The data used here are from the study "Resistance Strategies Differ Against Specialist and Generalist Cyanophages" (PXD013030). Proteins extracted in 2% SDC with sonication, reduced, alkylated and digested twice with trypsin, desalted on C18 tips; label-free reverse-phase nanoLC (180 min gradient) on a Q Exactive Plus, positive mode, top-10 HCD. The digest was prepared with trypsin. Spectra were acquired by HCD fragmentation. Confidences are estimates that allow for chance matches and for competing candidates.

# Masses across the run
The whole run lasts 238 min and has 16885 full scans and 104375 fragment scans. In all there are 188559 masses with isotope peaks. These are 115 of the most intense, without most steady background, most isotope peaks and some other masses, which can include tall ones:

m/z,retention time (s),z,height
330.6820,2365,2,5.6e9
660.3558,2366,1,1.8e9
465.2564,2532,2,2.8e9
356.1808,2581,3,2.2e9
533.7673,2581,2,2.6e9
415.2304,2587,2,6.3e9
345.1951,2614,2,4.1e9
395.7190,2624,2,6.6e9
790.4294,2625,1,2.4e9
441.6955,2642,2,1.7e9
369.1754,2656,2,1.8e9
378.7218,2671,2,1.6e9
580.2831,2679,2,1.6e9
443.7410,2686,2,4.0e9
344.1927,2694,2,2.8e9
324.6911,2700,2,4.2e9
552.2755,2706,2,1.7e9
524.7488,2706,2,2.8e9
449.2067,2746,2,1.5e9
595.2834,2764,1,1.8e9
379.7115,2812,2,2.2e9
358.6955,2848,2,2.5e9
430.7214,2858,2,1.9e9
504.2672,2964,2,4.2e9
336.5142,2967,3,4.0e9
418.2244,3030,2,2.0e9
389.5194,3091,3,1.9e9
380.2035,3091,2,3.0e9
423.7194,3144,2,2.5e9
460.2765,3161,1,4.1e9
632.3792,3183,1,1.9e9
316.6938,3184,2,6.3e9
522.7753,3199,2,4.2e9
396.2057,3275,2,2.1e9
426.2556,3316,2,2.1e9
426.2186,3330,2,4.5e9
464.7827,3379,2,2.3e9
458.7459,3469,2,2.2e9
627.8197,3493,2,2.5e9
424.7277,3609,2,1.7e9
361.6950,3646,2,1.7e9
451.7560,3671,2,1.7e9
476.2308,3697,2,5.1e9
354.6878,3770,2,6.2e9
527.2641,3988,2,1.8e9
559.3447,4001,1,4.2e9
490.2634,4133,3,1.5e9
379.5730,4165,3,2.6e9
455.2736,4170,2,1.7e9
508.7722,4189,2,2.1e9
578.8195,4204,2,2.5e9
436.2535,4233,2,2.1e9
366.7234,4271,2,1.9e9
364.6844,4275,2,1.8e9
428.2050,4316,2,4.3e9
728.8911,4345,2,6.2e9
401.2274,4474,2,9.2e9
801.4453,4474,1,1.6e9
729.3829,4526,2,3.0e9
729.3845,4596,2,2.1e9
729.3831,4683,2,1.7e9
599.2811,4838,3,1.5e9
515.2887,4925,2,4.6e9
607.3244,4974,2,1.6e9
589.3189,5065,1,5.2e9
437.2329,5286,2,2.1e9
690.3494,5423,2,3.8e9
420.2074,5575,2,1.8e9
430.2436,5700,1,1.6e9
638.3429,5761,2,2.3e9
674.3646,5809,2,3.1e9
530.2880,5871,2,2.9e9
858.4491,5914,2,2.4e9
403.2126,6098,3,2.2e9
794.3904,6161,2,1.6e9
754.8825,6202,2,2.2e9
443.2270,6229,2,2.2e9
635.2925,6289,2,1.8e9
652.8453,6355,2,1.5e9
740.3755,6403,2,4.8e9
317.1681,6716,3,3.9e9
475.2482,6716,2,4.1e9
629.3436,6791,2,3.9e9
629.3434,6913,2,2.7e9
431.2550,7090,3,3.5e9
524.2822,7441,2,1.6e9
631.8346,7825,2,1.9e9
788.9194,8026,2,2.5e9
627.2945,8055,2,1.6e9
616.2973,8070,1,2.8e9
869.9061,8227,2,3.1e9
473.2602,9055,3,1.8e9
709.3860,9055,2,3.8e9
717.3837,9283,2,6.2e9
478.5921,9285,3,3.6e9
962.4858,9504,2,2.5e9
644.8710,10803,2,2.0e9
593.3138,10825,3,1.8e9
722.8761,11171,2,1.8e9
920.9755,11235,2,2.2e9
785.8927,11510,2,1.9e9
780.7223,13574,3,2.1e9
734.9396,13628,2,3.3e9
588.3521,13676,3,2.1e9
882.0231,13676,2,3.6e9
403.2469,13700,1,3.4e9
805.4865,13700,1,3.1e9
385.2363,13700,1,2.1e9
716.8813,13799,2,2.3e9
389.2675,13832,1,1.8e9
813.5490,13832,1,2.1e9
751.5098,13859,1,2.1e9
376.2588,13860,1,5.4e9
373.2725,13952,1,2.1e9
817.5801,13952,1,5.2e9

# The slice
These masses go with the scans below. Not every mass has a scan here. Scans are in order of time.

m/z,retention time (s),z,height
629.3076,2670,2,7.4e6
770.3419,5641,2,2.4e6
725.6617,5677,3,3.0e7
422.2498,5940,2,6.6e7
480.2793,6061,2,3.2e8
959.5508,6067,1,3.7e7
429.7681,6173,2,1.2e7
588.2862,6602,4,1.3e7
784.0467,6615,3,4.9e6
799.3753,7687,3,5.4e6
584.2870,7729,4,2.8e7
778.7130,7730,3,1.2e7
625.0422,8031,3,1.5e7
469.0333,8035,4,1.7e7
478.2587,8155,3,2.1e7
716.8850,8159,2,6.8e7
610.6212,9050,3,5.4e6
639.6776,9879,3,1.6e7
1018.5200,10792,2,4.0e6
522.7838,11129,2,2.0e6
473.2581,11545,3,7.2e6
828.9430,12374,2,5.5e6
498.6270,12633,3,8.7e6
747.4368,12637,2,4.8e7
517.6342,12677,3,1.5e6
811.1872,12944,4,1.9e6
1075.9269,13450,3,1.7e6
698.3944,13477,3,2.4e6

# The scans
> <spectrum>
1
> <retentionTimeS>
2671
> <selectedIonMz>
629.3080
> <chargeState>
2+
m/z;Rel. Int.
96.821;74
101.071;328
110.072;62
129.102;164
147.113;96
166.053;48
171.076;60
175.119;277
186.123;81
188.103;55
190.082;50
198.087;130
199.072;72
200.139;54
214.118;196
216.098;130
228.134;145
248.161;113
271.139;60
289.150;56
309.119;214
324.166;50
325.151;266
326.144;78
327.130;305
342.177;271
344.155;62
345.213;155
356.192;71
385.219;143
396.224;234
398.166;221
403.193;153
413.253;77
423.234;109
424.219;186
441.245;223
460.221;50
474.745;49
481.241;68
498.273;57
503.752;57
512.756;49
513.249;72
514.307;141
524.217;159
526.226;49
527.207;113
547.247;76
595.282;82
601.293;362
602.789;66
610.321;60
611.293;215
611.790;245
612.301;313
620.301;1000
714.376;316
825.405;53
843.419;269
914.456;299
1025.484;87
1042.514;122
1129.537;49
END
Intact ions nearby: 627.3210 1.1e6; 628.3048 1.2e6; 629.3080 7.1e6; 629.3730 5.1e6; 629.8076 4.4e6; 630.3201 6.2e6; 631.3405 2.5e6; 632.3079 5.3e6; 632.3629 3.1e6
Proposed peptide: QSQAEISEHTK (0.99)
Ions assigned: 147.113 y1, 248.161 y2, 385.219 y3, 601.293 y5, 714.376 y6, 843.419 y7, 914.456 y8, 1042.514 y9, 1129.537 y10, 216.098 b2, 344.155 b3, 129.102 y1-H2O, 825.405 y7-H2O, 1025.484 y9-NH3, 512.756 y9-H2O++, 513.249 y9-NH3++, 198.087 b2-H2O, 199.072 b2-NH3, 326.144 b3-H2O, 327.130 b3-NH3, 398.166 b4-NH3, 526.226 b5-H2O, 527.207 b5-NH3, 547.247 b10-H2O++, 101.071 a1, 188.103 a2, 620.301 parent-H2O++, 110.072 imm H

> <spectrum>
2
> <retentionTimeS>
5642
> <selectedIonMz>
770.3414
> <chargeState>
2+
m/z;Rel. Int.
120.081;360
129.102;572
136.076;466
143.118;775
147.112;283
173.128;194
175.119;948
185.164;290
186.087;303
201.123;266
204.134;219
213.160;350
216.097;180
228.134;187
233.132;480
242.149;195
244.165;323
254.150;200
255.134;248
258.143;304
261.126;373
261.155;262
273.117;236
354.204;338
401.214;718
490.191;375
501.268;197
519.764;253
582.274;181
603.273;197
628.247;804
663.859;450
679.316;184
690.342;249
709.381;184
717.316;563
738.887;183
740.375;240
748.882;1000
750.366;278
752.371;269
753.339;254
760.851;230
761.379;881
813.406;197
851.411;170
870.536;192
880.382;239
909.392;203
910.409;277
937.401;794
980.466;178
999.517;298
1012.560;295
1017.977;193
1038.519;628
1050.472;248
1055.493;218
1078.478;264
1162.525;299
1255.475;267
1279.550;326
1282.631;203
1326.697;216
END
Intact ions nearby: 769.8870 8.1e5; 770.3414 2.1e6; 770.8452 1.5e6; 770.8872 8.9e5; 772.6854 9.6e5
Proposed peptide: M(ox)LNDLGYGSGDPER (0.99)
Ions assigned: 175.119 y1, 401.214 y3, 717.316 y7, 937.401 y9, 1050.472 y10, 1279.550 y12, 261.126 b2, 490.191 b4, 603.273 b5, 880.382 b8, 233.132 a2, 136.076 imm Y

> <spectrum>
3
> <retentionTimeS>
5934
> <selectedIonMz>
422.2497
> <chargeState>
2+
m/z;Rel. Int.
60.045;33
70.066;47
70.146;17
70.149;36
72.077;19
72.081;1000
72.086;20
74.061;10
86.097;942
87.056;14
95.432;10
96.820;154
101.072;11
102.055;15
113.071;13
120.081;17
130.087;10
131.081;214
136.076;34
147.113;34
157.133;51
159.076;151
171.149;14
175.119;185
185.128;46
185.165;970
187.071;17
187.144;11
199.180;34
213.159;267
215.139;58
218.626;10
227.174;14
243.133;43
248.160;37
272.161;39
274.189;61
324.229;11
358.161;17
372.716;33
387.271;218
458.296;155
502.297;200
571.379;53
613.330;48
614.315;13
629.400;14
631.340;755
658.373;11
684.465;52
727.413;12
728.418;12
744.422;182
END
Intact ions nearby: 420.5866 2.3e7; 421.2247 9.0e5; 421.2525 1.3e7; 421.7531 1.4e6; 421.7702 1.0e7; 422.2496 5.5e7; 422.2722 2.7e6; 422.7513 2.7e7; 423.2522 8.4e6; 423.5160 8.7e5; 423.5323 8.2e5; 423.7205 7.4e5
Proposed peptide: VLEDLVR (0.99)
Ions assigned: 175.119 y1, 274.189 y2, 387.271 y3, 502.297 y4, 631.340 y5, 744.422 y6, 372.716 y6++, 213.159 b2, 613.330 y5-H2O, 614.315 y5-NH3, 185.165 a2, 215.139 int LE-CO, 243.133 int LE, 358.161 int LED, 72.081 imm V, 86.097 imm L/I, 102.055 imm E

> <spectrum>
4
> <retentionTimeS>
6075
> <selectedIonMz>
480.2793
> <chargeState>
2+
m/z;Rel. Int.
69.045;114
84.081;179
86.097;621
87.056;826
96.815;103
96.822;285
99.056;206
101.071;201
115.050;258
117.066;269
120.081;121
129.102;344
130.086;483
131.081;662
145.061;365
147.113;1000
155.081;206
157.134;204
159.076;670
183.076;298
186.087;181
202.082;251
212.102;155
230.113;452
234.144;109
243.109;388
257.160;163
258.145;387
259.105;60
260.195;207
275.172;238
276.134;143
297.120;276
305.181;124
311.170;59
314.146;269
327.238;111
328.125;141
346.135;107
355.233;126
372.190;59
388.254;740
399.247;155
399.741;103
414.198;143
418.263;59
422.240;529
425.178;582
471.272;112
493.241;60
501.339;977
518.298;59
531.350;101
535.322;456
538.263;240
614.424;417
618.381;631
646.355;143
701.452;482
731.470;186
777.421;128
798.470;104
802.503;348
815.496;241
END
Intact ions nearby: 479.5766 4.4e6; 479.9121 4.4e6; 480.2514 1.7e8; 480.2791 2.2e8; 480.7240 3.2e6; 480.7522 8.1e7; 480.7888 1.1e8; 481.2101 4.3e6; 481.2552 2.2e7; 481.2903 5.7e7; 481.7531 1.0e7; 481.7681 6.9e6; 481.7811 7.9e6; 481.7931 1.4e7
Proposed peptide: GSNSLIGAIK (0.99)
Ions assigned: 147.113 y1, 260.195 y2, 388.254 y4, 501.339 y5, 614.424 y6, 701.452 y7, 815.496 y8, 145.061 b2, 259.105 b3, 346.135 b4, 129.102 y1-H2O, 130.086 y1-NH3, 798.470 y8-NH3, 399.247 y8-H2O++, 399.741 y8-NH3++, 328.125 b4-H2O, 117.066 a2, 471.272 parent-H2O++, 355.233 int LIGA, 84.081 imm K-NH3, 86.097 imm L/I, 87.056 imm N

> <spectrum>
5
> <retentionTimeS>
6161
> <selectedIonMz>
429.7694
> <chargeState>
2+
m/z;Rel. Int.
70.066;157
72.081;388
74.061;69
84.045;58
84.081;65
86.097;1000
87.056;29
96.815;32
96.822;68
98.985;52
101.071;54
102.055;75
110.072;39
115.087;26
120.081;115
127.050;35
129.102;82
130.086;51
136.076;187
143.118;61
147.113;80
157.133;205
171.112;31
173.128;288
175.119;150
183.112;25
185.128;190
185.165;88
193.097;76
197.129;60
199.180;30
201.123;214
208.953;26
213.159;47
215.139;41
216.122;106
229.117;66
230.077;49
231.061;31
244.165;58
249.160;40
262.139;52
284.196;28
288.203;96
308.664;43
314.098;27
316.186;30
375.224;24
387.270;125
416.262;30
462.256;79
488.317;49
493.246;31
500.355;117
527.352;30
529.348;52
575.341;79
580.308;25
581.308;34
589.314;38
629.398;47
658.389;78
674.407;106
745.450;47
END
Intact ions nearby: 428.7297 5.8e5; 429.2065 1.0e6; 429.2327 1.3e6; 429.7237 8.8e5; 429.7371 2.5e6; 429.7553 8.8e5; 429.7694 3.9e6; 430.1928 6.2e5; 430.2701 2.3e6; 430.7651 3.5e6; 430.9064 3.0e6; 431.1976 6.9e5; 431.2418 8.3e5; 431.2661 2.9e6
Proposed peptide: LAVISIDK (0.99)
Ions assigned: 147.113 y1, 262.139 y2, 375.224 y3, 462.256 y4, 575.341 y5, 674.407 y6, 745.450 y7, 185.128 b2, 284.196 b3, 129.102 y1-H2O, 130.086 y1-NH3, 157.133 a2, 143.118 int AV-CO, 171.112 int AV, 173.128 int IS-CO, 183.112 int IS-H2O, 185.165 int VI-CO, 201.123 int IS, 213.159 int VI, 229.117 int ID, 72.081 imm V, 84.081 imm K-NH3, 86.097 imm L/I

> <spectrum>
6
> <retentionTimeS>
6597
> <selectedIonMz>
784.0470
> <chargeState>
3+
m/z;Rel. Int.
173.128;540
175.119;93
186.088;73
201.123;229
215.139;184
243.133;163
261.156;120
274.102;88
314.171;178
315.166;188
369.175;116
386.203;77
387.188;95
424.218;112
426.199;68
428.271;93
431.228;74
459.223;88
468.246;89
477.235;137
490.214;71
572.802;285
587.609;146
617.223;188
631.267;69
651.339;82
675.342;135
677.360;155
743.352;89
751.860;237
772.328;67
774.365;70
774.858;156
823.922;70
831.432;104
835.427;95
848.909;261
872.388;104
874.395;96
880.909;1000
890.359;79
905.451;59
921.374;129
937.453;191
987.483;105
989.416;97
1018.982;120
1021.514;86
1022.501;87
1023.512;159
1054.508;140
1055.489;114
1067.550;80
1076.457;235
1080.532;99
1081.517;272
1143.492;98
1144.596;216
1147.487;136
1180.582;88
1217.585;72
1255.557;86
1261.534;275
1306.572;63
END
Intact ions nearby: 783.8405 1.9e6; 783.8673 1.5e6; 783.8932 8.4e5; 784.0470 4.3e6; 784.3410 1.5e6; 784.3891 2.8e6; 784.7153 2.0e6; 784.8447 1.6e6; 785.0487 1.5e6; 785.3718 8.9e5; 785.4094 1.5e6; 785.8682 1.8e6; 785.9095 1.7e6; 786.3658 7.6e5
Proposed peptide: ELAYLPAGEM(ox)DPHGVPNDRPR (0.90)
Ions assigned: 175.119 y1, 428.271 y3, 1144.596 y10, 572.802 y10++, 880.909 y16++, 937.453 y17++, 1018.982 y18++, 1054.508 y19++, 243.133 b2, 314.171 b3, 477.235 b4, 848.909 y16-CH4SO++, 872.388 y16-NH3++, 905.451 y17-CH4SO++, 1022.501 y19-CH4SO++, 459.223 b4-H2O, 215.139 a2, 426.199 int VPND, 617.223 int PAGEM(ox)D

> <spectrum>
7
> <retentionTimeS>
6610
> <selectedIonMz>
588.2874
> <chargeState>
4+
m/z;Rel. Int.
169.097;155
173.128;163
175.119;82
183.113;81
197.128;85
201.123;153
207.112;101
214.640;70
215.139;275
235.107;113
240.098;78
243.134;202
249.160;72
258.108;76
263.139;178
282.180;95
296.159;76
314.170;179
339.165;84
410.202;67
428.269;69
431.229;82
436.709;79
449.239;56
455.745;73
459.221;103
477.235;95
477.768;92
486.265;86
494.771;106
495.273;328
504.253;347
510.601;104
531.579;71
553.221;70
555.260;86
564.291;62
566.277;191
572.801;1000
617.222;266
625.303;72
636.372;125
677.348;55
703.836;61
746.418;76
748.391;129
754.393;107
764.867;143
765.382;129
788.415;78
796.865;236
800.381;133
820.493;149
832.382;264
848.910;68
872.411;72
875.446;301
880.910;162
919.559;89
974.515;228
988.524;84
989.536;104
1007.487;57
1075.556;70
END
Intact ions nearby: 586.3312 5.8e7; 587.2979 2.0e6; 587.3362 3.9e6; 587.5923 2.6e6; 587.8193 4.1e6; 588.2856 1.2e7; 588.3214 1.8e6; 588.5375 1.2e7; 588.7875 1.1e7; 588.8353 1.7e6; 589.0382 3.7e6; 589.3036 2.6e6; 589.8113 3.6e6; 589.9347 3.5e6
Same neutral mass as scan 6, at another charge and at about the same time. Recurring here: that scan's b2, b3, b4, y1, y3, y10++ and y16++.
Proposed peptide: ELAYLPAGEM(ox)DPHGVPNDRPR (0.99)
Ions assigned: 175.119 y1, 428.269 y3, 214.640 y3++, 754.393 y6, 455.745 y8++, 572.801 y10++, 703.836 y12++, 796.865 y14++, 531.579 y14+++, 832.382 y15++, 555.260 y15+++, 880.910 y16++, 625.303 y17+++, 243.134 b2, 314.170 b3, 477.235 b4, 564.291 y10-NH3++, 764.867 y14-CH4SO++, 800.381 y15-CH4SO++, 848.910 y16-CH4SO++, 296.159 b3-H2O, 459.221 b4-H2O, 215.139 a2, 449.239 a4, 240.098 int AGE-H2O, 258.108 int AGE, 282.180 int LPA, 617.222 int PAGEM(ox)D

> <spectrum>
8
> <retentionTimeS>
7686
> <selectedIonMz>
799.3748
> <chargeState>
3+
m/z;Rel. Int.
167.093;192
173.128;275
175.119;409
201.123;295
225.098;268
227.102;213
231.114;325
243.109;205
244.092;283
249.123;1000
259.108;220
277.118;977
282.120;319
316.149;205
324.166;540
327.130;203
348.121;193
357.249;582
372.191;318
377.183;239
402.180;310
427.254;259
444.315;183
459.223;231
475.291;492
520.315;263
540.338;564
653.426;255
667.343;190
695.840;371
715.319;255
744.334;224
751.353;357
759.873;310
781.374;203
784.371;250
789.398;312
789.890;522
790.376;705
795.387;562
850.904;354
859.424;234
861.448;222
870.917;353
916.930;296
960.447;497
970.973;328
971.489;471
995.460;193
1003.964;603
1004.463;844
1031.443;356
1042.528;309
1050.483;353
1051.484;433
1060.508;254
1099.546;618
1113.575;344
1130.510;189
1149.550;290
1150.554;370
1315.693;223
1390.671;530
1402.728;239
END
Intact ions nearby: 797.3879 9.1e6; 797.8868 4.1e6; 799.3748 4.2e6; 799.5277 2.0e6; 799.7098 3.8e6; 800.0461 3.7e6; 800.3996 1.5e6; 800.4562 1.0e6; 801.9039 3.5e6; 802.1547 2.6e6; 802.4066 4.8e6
Proposed peptide: EFLSSDQAQGGYAAANHEYPLK (0.99)
Ions assigned: 357.249 y3, 520.315 y4, 971.489 y8, 1042.528 y9, 1113.575 y10, 1390.671 y13, 695.840 y13++, 759.873 y14++, 795.387 y15++, 859.424 y16++, 916.930 y17++, 960.447 y18++, 1003.964 y19++, 1060.508 y20++, 277.118 b2, 751.353 y14-NH3++, 850.904 y16-NH3++, 995.460 y19-NH3++, 1051.484 y20-H2O++, 259.108 b2-H2O, 372.191 b3-H2O, 459.223 b4-H2O, 249.123 a2, 173.128 int LS-CO, 201.123 int LS, 243.109 int QGG, 244.092 int DQ, 377.183 int YAAA, 1004.463 y19++ 13C

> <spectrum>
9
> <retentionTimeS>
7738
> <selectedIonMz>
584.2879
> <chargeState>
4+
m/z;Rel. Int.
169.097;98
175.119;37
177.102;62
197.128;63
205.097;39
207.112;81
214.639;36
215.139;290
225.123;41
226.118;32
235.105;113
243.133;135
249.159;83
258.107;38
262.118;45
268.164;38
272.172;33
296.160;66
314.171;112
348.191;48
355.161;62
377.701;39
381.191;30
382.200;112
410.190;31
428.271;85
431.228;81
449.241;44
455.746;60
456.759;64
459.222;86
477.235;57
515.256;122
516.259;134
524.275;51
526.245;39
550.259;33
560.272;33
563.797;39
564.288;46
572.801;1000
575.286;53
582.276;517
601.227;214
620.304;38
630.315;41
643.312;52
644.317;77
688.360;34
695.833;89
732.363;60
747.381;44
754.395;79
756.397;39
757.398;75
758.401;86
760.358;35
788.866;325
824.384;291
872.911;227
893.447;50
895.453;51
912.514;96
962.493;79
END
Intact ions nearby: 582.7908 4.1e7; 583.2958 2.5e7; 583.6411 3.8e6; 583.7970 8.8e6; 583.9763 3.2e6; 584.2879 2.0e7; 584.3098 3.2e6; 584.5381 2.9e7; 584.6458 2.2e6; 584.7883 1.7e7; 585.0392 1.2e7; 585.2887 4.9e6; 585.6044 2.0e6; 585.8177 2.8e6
Relative to scan 6, this peptide measures about 16.00 Da lighter. Shared peaks include scan 6's b2, b3, b4, y1, y3 and y10++. Shifted by that mass, divided by the ion's charge: scan 6's y16++ to 872.911.
Proposed peptide: ELAYLPAGEMDPHGVPNDRPR (0.99)
Ions assigned: 175.119 y1, 272.172 y2, 428.271 y3, 214.639 y3++, 754.395 y6, 377.701 y6++, 455.746 y8++, 524.275 y9++, 572.801 y10++, 382.200 y10+++, 630.315 y11++, 695.833 y12++, 760.358 y13++, 788.866 y14++, 526.245 y14+++, 824.384 y15++, 872.911 y16++, 582.276 y16+++, 243.133 b2, 314.171 b3, 477.235 b4, 758.401 b7, 563.797 y10-H2O++, 564.288 y10-NH3++, 225.123 b2-H2O, 296.160 b3-H2O, 459.222 b4-H2O, 215.139 a2, 449.241 a4, 169.097 int PA, 197.128 int VP, 207.112 int AY-CO, 226.118 int PAG, 235.105 int AY, 258.107 int AGE, 348.191 int LAY, 355.161 int PAGE, 601.227 int PAGEMD

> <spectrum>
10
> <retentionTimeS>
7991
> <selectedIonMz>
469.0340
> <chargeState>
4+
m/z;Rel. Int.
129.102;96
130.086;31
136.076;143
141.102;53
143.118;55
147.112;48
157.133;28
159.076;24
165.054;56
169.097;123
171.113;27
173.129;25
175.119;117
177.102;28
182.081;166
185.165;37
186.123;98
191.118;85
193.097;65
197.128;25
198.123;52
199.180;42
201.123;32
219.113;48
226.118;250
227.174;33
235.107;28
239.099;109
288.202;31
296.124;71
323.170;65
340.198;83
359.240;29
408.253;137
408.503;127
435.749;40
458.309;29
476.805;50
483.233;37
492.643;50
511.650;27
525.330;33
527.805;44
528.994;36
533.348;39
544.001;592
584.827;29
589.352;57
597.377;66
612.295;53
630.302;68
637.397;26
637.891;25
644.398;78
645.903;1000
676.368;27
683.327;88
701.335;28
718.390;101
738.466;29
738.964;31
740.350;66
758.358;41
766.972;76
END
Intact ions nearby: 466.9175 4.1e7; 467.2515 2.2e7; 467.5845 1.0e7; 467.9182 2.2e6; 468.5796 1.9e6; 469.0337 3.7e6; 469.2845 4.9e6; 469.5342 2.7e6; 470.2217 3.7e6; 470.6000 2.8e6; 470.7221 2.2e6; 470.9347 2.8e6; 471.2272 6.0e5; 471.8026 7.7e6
Proposed peptide: GSVPGK(cam)PGALLNIRPALR (0.85); something unlisted (0.15)
Ions assigned: 175.119 y1, 288.202 y2, 359.240 y3, 476.805 y8++, 533.348 y9++, 597.377 y11++, 645.903 y12++, 738.466 y13++, 492.643 y13+++, 766.972 y14++, 511.650 y14+++, 544.001 y15+++, 408.253 y15++++, 226.118 b3-H2O, 323.170 b4-H2O, 141.102 int PA-CO, 169.097 int PA, 197.128 int VP, 199.180 int LL-CO, 227.174 int LL, 340.198 int PGK(cam), 408.503 y15++++ 13C, 738.964 y13++ 13C

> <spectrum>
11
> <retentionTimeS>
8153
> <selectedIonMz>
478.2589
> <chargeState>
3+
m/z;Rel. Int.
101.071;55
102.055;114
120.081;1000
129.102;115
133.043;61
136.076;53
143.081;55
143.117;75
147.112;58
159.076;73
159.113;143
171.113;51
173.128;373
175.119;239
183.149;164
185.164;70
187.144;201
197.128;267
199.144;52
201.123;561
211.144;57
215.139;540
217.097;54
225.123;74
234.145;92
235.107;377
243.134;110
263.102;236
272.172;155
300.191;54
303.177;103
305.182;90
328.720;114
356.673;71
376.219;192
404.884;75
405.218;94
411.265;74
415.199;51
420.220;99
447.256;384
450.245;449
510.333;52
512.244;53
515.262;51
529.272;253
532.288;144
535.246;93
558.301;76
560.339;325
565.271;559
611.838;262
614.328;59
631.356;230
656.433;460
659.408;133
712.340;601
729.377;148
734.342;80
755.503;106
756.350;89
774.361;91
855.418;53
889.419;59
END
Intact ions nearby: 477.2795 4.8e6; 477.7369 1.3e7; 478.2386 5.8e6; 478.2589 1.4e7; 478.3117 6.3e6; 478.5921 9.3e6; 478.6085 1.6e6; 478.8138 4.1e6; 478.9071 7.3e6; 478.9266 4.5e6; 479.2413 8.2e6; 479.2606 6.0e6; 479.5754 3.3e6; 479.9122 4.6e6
Proposed peptide: SGTQVTAEVIAAASK (0.90)
Ions assigned: 147.112 y1, 234.145 y2, 305.182 y3, 376.219 y4, 447.256 y5, 560.339 y6, 659.408 y7, 774.361 b8, 129.102 y1-H2O, 756.350 b8-H2O, 855.418 b9-H2O, 101.071 imm Q, 102.055 imm E
Probably mixed in: SVITTVVGAADSASR/3 at m/z 478.59, with 175.119 y1, 300.191 b3, 420.220 y4, 535.246 y5, 734.342 y8

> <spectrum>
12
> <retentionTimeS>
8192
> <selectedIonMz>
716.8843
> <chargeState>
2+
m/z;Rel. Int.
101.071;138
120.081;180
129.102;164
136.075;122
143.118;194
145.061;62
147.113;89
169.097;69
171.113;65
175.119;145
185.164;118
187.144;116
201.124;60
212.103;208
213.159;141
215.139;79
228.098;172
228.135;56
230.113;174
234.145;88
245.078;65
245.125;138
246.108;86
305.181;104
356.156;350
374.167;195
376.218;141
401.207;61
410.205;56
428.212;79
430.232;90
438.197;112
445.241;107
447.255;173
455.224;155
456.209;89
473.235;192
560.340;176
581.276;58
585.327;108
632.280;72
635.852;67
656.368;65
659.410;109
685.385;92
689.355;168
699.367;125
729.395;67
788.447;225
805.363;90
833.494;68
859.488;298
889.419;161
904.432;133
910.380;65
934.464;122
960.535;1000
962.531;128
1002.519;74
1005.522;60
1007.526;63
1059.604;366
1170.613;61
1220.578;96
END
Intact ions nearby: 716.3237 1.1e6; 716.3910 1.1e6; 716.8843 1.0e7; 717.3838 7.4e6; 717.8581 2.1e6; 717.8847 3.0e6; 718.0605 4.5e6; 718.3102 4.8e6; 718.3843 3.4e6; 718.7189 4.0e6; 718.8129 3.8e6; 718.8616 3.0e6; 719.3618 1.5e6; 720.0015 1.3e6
Same neutral mass as scan 11, in a different charge state. Recurring here: scan 11's y1, y2, y3, y4, y5, y6 and y7.
Proposed peptide: SGTQVTAEVIAAASK (0.99)
Ions assigned: 147.113 y1, 234.145 y2, 305.181 y3, 376.218 y4, 447.255 y5, 560.340 y6, 659.410 y7, 788.447 y8, 859.488 y9, 960.535 y10, 1059.604 y11, 145.061 b2, 246.108 b3, 374.167 b4, 473.235 b5, 129.102 y1-H2O, 430.232 y5-NH3, 585.327 y12-H2O++, 635.852 y13-H2O++, 228.098 b3-H2O, 356.156 b4-H2O, 455.224 b5-H2O, 456.209 b5-NH3, 445.241 a5, 185.164 int VI-CO, 201.124 int VT, 212.103 int TQ-H2O, 213.159 int VI, 228.135 int QV, 230.113 int TQ, 101.071 imm Q

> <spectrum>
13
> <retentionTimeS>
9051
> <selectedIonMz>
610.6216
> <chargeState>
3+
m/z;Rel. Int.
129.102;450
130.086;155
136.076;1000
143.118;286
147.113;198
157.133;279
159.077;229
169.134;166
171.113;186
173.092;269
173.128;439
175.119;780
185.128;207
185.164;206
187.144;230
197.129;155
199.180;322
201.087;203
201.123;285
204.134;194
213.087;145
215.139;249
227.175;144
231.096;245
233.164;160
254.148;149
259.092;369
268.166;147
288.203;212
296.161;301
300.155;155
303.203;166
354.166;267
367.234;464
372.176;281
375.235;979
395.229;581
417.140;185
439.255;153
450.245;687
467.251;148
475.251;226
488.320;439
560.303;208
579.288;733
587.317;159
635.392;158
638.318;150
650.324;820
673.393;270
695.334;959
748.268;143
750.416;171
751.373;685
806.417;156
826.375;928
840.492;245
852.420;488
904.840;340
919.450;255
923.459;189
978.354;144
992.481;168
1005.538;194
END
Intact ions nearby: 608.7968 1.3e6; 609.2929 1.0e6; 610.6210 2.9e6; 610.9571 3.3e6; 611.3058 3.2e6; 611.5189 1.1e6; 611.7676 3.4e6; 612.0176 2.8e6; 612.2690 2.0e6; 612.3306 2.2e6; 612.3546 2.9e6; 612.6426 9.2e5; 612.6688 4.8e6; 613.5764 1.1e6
Proposed peptide: EELIGDYSATTAEGFAR (0.99)
Ions assigned: 175.119 y1, 450.245 y4, 579.288 y5, 650.324 y6, 751.373 y7, 852.420 y8, 923.459 y9, 259.092 b2, 372.176 b3, 992.481 y10-H2O, 354.166 b3-H2O, 467.251 b4-H2O, 231.096 a2, 136.076 imm Y

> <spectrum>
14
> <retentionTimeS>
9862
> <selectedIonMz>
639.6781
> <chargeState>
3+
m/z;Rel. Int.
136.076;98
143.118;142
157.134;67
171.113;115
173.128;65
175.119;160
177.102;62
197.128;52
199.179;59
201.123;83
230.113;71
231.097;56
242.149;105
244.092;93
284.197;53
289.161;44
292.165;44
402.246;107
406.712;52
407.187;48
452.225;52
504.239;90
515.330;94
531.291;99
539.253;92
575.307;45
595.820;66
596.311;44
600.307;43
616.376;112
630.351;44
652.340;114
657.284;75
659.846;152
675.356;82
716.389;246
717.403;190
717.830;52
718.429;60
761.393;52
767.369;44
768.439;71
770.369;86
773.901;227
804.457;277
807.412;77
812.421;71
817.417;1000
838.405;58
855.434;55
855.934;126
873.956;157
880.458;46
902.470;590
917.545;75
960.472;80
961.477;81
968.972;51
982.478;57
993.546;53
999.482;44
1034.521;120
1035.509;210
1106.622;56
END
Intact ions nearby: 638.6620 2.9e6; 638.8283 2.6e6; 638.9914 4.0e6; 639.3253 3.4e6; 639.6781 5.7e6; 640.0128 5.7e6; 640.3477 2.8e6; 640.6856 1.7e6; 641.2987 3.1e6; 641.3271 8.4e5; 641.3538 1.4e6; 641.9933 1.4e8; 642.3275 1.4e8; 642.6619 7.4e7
Proposed peptide: LGISDLQRPVADLSGGYR (0.99)
Ions assigned: 175.119 y1, 452.225 y4, 539.253 y5, 652.340 y6, 767.369 y7, 838.405 y8, 1034.521 y10, 595.820 y11++, 659.846 y12++, 716.389 y13++, 773.901 y14++, 817.417 y15++, 873.956 y16++, 902.470 y17++, 171.113 b2, 284.197 b3, 143.118 a2, 173.128 int IS-CO, 197.128 int PV, 201.123 int IS, 242.149 int LQ, 136.076 imm Y

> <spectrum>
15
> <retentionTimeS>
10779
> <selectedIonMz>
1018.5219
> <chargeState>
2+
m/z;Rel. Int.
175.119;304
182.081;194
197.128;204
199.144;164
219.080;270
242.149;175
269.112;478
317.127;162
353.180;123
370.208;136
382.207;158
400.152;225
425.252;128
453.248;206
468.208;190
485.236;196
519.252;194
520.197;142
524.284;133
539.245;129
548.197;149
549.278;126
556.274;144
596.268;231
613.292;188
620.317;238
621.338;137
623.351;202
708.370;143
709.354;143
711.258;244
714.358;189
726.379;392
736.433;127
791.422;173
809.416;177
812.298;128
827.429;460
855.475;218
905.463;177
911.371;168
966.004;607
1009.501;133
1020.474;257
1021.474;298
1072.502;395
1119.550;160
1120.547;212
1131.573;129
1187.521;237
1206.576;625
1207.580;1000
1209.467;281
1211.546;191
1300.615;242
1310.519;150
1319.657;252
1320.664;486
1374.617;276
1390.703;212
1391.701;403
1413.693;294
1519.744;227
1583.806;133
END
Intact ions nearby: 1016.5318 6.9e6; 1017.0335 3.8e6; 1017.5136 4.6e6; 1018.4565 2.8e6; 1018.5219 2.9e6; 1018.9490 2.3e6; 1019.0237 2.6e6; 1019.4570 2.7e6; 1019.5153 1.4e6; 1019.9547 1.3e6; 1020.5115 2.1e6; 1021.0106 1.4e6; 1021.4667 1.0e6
Proposed peptide: APGGGIAVLLDGPQGVDGATDR (0.90)
Ions assigned: 175.119 y1, 519.252 y5, 1072.502 y11, 1187.521 y12, 1300.615 y13, 1413.693 y14, 1583.806 y16, 453.248 b6, 524.284 b7, 623.351 b8, 736.433 b9, 425.252 a6

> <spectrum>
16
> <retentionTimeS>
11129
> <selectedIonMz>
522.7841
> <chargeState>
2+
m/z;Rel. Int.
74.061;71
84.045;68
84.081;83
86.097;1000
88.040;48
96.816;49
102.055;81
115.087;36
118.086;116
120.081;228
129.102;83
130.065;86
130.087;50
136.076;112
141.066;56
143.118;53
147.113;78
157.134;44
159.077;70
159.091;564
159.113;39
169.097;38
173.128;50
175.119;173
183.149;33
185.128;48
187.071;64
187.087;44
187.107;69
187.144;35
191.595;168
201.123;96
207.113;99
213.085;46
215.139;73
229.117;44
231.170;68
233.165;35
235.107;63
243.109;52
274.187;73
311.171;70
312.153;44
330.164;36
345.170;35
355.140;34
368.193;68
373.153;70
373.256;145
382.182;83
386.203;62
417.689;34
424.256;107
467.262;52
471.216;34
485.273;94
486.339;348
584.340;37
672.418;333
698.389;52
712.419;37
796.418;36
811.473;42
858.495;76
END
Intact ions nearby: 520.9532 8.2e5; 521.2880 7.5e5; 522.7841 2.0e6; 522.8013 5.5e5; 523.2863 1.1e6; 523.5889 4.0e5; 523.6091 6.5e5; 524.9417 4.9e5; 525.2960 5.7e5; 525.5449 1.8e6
Proposed peptide: ADWWLVVR (0.99)
Ions assigned: 175.119 y1, 274.187 y2, 373.256 y3, 486.339 y4, 672.418 y5, 858.495 y6, 187.071 b2, 373.153 b3, 355.140 b3-H2O, 159.077 a2, 86.097 imm L/I, 88.040 imm D, 159.091 imm W

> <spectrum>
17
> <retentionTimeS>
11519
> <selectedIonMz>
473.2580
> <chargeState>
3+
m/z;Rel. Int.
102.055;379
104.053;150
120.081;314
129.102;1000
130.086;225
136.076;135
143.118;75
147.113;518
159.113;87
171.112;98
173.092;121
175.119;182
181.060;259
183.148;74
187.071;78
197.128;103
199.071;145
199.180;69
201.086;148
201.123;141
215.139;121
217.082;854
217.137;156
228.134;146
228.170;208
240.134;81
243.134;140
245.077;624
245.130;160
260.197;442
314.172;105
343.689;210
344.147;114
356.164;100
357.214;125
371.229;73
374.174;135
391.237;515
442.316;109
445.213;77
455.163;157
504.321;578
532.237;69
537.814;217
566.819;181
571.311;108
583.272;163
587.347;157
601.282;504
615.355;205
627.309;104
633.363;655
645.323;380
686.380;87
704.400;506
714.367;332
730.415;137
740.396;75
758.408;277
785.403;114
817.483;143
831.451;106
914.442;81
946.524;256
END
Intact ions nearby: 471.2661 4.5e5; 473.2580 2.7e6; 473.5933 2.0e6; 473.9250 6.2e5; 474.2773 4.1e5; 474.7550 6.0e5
Proposed peptide: DEVKEIAEIMLK (0.99)
Ions assigned: 147.113 y1, 260.197 y2, 391.237 y3, 504.321 y4, 633.363 y5, 704.400 y6, 817.483 y7, 946.524 y8, 537.814 y9++, 587.347 y10++, 245.077 b2, 344.147 b3, 601.282 b5, 714.367 b6, 785.403 b7, 914.442 b8, 129.102 y1-H2O, 130.086 y1-NH3, 615.355 y5-H2O, 583.272 b5-H2O, 217.082 a2, 173.092 int AE-CO, 201.086 int AE, 215.139 int EI-CO, 217.137 int IM-CO, 228.170 int VK, 243.134 int EI, 245.130 int IM, 314.172 int EIA, 356.164 int EIM-H2O, 357.214 int EVK, 371.229 int KEI, 374.174 int EIM, 445.213 int AEIM, 102.055 imm E, 104.053 imm M

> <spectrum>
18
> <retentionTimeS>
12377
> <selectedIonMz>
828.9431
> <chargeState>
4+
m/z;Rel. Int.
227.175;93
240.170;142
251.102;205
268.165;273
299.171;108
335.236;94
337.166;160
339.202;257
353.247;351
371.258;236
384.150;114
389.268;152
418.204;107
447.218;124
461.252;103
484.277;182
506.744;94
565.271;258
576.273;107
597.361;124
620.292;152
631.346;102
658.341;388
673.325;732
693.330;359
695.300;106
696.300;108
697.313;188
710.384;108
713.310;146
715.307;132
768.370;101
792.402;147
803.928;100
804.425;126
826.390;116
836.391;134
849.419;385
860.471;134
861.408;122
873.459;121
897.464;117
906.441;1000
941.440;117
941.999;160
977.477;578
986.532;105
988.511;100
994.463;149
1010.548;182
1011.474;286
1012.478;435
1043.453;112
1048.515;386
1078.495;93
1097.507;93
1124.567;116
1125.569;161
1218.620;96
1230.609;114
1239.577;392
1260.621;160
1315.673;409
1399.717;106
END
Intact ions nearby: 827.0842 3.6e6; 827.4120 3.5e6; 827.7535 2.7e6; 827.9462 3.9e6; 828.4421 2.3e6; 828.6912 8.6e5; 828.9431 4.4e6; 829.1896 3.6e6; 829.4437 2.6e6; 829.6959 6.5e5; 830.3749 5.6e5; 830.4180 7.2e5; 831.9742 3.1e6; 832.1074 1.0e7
Proposed peptide: LVEAALGDQIKPDQAGLYLPGLAAGGVQFQDR with an M+2 precursor (0.99)
Ions assigned: 418.204 y3, 565.271 y4, 693.330 y5, 792.402 y6, 849.419 y7, 906.441 y8, 977.477 y9, 1048.515 y10, 1218.620 y12, 1315.673 y13, 658.341 y13++, 484.277 b5, 597.361 b6, 897.464 b9, 1010.548 b10, 803.928 b16++, 860.471 b17++, 941.999 b18++, 268.165 int LPG, 339.202 int PGLA, 804.425 b16++ 13C

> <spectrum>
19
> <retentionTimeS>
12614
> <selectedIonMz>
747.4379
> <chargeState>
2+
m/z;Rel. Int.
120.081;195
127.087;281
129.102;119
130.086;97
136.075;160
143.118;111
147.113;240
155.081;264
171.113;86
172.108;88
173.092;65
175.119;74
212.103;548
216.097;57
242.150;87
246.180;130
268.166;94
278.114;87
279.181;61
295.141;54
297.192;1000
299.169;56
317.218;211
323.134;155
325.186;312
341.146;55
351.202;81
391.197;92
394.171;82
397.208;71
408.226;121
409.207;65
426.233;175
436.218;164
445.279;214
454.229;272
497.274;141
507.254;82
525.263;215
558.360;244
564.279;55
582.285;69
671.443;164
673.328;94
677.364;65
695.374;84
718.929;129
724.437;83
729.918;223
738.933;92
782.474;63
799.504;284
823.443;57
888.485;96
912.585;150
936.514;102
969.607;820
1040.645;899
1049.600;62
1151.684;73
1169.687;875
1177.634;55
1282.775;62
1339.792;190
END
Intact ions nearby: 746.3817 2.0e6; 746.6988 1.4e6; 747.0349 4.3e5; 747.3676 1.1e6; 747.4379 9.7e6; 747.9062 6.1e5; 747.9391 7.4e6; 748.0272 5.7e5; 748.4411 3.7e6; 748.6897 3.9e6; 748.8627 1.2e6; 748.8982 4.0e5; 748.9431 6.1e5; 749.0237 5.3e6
Proposed peptide: GPGLEAGLQILQAVK (0.99)
Ions assigned: 147.113 y1, 246.180 y2, 317.218 y3, 445.279 y4, 558.360 y5, 671.443 y6, 799.504 y7, 912.585 y8, 969.607 y9, 1040.645 y10, 1169.687 y11, 1282.775 y12, 1339.792 y13, 718.929 y14++, 155.081 b2, 212.103 b3, 325.186 b4, 454.229 b5, 525.263 b6, 582.285 b7, 695.374 b8, 936.514 b10, 1049.600 b11, 129.102 y1-H2O, 130.086 y1-NH3, 782.474 y7-NH3, 1151.684 y11-H2O, 436.218 b5-H2O, 507.254 b6-H2O, 564.279 b7-H2O, 677.364 b8-H2O, 127.087 a2, 297.192 a4, 426.233 a5, 497.274 a6, 143.118 int GL-CO, 171.113 int GL, 242.150 int LQ, 268.166 int PGL, 299.169 int GLQ, 397.208 int PGLE

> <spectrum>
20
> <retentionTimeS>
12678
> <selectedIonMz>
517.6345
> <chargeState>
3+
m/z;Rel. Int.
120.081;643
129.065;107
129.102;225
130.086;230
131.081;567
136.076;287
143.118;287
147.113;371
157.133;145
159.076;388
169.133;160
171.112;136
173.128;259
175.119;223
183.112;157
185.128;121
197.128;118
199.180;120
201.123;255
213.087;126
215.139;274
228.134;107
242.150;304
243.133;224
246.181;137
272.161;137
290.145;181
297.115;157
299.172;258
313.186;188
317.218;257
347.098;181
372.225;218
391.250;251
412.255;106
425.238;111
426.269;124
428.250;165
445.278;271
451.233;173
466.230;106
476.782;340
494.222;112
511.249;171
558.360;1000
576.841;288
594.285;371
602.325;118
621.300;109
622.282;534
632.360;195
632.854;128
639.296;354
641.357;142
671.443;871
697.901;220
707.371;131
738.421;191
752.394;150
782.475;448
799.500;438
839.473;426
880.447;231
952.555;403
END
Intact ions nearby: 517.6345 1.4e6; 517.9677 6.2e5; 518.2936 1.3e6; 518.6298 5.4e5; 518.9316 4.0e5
Proposed peptide: (cam)-GPGLEAGLQILQAVK (0.25); GPGLE(cam)AGLQILQAVK (0.25); something unlisted (0.50)
Too few site-determining ions to place the modification firmly.
Ions assigned (best match): 147.113 y1, 246.181 y2, 317.218 y3, 445.278 y4, 558.360 y5, 671.443 y6, 799.500 y7, 511.249 b5, 752.394 b8, 880.447 b9, 129.102 y1-H2O, 130.086 y1-NH3, 428.250 y4-NH3, 782.475 y7-NH3, 621.300 b7-H2O, 242.150 int AGL, 299.172 int GLQ, 313.186 int LQA, 412.255 int GLQI, 426.269 int ILQA

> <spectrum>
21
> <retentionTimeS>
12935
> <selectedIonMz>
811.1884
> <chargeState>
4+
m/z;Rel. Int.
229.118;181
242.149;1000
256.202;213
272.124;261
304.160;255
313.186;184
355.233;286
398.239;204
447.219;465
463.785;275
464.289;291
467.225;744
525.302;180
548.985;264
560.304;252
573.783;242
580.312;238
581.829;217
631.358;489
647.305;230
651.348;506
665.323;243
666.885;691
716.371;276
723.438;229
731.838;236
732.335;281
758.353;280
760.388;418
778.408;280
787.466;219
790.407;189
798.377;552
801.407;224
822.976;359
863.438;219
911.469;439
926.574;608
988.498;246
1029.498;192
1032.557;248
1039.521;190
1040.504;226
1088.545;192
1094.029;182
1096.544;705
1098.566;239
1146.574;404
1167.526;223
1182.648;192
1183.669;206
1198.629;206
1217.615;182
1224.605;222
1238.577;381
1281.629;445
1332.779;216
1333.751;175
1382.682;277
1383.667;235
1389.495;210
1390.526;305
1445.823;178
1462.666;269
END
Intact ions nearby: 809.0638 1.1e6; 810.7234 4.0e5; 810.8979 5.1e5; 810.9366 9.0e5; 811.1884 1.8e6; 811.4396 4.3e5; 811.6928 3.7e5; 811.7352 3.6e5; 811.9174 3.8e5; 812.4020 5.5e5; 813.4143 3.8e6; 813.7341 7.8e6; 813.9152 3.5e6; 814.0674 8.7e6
Proposed peptide: LQLPQRPETVVALQAAAATGQGQLM(ox)ALYER with an M+2 precursor (0.99)
Ions assigned: 304.160 y2, 467.225 y3, 580.312 y4, 651.348 y5, 798.377 y6, 911.469 y7, 1039.521 y8, 1096.544 y9, 1224.605 y10, 1281.629 y11, 1382.682 y12, 242.149 b2, 355.233 b3, 581.829 b10++, 631.358 b11++, 1332.779 b12, 666.885 b12++, 1445.823 b13, 723.438 b13++, 787.466 b14++, 822.976 b15++, 313.186 int ALQ

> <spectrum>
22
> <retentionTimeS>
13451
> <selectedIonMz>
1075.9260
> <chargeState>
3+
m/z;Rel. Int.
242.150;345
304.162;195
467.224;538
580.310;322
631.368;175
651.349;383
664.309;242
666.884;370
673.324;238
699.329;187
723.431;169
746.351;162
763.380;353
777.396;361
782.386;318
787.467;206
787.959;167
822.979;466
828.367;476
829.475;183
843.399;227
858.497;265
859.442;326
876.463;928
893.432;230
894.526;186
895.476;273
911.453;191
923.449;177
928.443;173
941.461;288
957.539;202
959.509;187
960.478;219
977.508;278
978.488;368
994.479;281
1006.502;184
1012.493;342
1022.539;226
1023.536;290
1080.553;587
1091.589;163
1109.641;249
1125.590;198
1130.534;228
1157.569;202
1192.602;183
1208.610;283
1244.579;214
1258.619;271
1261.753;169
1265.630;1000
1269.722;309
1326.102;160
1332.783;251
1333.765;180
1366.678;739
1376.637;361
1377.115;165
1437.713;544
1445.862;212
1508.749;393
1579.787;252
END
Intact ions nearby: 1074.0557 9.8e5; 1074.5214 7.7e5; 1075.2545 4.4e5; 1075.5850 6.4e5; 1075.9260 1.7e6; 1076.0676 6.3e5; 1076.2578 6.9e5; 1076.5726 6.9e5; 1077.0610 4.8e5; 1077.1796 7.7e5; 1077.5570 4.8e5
Proposed peptide: LQLPQRPETVVALQAAAATGQGQLMALYER with an M+2 precursor (0.90)
Ions assigned: 304.162 y2, 467.224 y3, 580.310 y4, 651.349 y5, 782.386 y6, 895.476 y7, 1023.536 y8, 1080.553 y9, 1208.610 y10, 1265.630 y11, 1366.678 y12, 1437.713 y13, 1508.749 y14, 1579.787 y15, 242.150 b2, 631.368 b11++, 1332.783 b12, 666.884 b12++, 1445.862 b13, 723.431 b13++, 787.467 b14++, 822.979 b15++, 858.497 b16++, 1006.502 y8-NH3, 1022.539 y20-H2O++

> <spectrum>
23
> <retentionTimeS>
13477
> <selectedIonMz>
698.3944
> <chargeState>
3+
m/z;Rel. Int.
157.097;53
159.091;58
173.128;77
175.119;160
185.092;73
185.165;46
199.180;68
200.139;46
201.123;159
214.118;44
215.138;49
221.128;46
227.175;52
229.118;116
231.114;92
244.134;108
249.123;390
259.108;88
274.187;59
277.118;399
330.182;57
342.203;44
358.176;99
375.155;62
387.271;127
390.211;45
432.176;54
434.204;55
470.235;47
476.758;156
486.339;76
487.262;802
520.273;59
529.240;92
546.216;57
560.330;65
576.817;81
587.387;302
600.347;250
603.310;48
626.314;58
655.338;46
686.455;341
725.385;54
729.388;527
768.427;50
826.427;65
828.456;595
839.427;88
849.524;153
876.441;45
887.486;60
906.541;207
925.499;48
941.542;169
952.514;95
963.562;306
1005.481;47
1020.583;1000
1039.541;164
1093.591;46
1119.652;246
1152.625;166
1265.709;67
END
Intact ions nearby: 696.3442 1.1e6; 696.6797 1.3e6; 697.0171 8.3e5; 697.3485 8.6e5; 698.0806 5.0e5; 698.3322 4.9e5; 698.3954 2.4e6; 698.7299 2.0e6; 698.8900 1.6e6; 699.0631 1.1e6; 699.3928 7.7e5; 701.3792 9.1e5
Proposed peptide: LSPSPSSGLVNLLVEIPAGSR (0.99)
Ions assigned: 175.119 y1, 390.211 y4, 487.262 y5, 244.134 y5++, 600.347 y6, 729.388 y7, 828.456 y8, 941.542 y9, 201.123 b2, 826.427 b9, 925.499 b10, 1039.541 b11, 1152.625 b12, 1265.709 b13, 470.235 y5-NH3, 173.128 a2, 342.203 int LVE
Probably mixed in: EFVGGGYVTVLVR/2 at m/z 698.39, with 274.187 y2, 277.118 b2, 387.271 y3, 486.339 y4, 587.387 y5, 686.455 y6, 849.524 y7, 906.541 y8, 963.562 y9, 1020.583 y10, 1119.652 y11

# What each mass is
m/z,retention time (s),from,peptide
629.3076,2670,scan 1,QSQAEISEHTK
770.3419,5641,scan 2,M(ox)LNDLGYGSGDPER
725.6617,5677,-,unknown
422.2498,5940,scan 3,VLEDLVR
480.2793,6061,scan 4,GSNSLIGAIK
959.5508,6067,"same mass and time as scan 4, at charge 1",GSNSLIGAIK
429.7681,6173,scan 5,LAVISIDK
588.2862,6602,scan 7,ELAYLPAGEM(ox)DPHGVPNDRPR
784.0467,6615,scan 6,ELAYLPAGEM(ox)DPHGVPNDRPR
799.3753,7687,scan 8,EFLSSDQAQGGYAAANHEYPLK
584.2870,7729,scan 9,ELAYLPAGEMDPHGVPNDRPR
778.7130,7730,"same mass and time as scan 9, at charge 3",ELAYLPAGEMDPHGVPNDRPR
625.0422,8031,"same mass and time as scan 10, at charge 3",GSVPGK(cam)PGALLNIRPALR
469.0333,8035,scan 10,GSVPGK(cam)PGALLNIRPALR
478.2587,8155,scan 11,SGTQVTAEVIAAASK
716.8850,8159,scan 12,SGTQVTAEVIAAASK
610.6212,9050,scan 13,EELIGDYSATTAEGFAR
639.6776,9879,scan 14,LGISDLQRPVADLSGGYR
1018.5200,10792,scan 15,APGGGIAVLLDGPQGVDGATDR
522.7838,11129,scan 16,ADWWLVVR
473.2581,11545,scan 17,DEVKEIAEIMLK
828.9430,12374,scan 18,LVEAALGDQIKPDQAGLYLPGLAAGGVQFQDR with an M+2 precursor
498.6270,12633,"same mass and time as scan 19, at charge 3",GPGLEAGLQILQAVK
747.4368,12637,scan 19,GPGLEAGLQILQAVK
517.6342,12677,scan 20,(cam)-GPGLEAGLQILQAVK (only a guess)
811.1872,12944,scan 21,LQLPQRPETVVALQAAAATGQGQLM(ox)ALYER with an M+2 precursor
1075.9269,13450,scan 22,LQLPQRPETVVALQAAAATGQGQLMALYER with an M+2 precursor
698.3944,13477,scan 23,LSPSPSSGLVNLLVEIPAGSR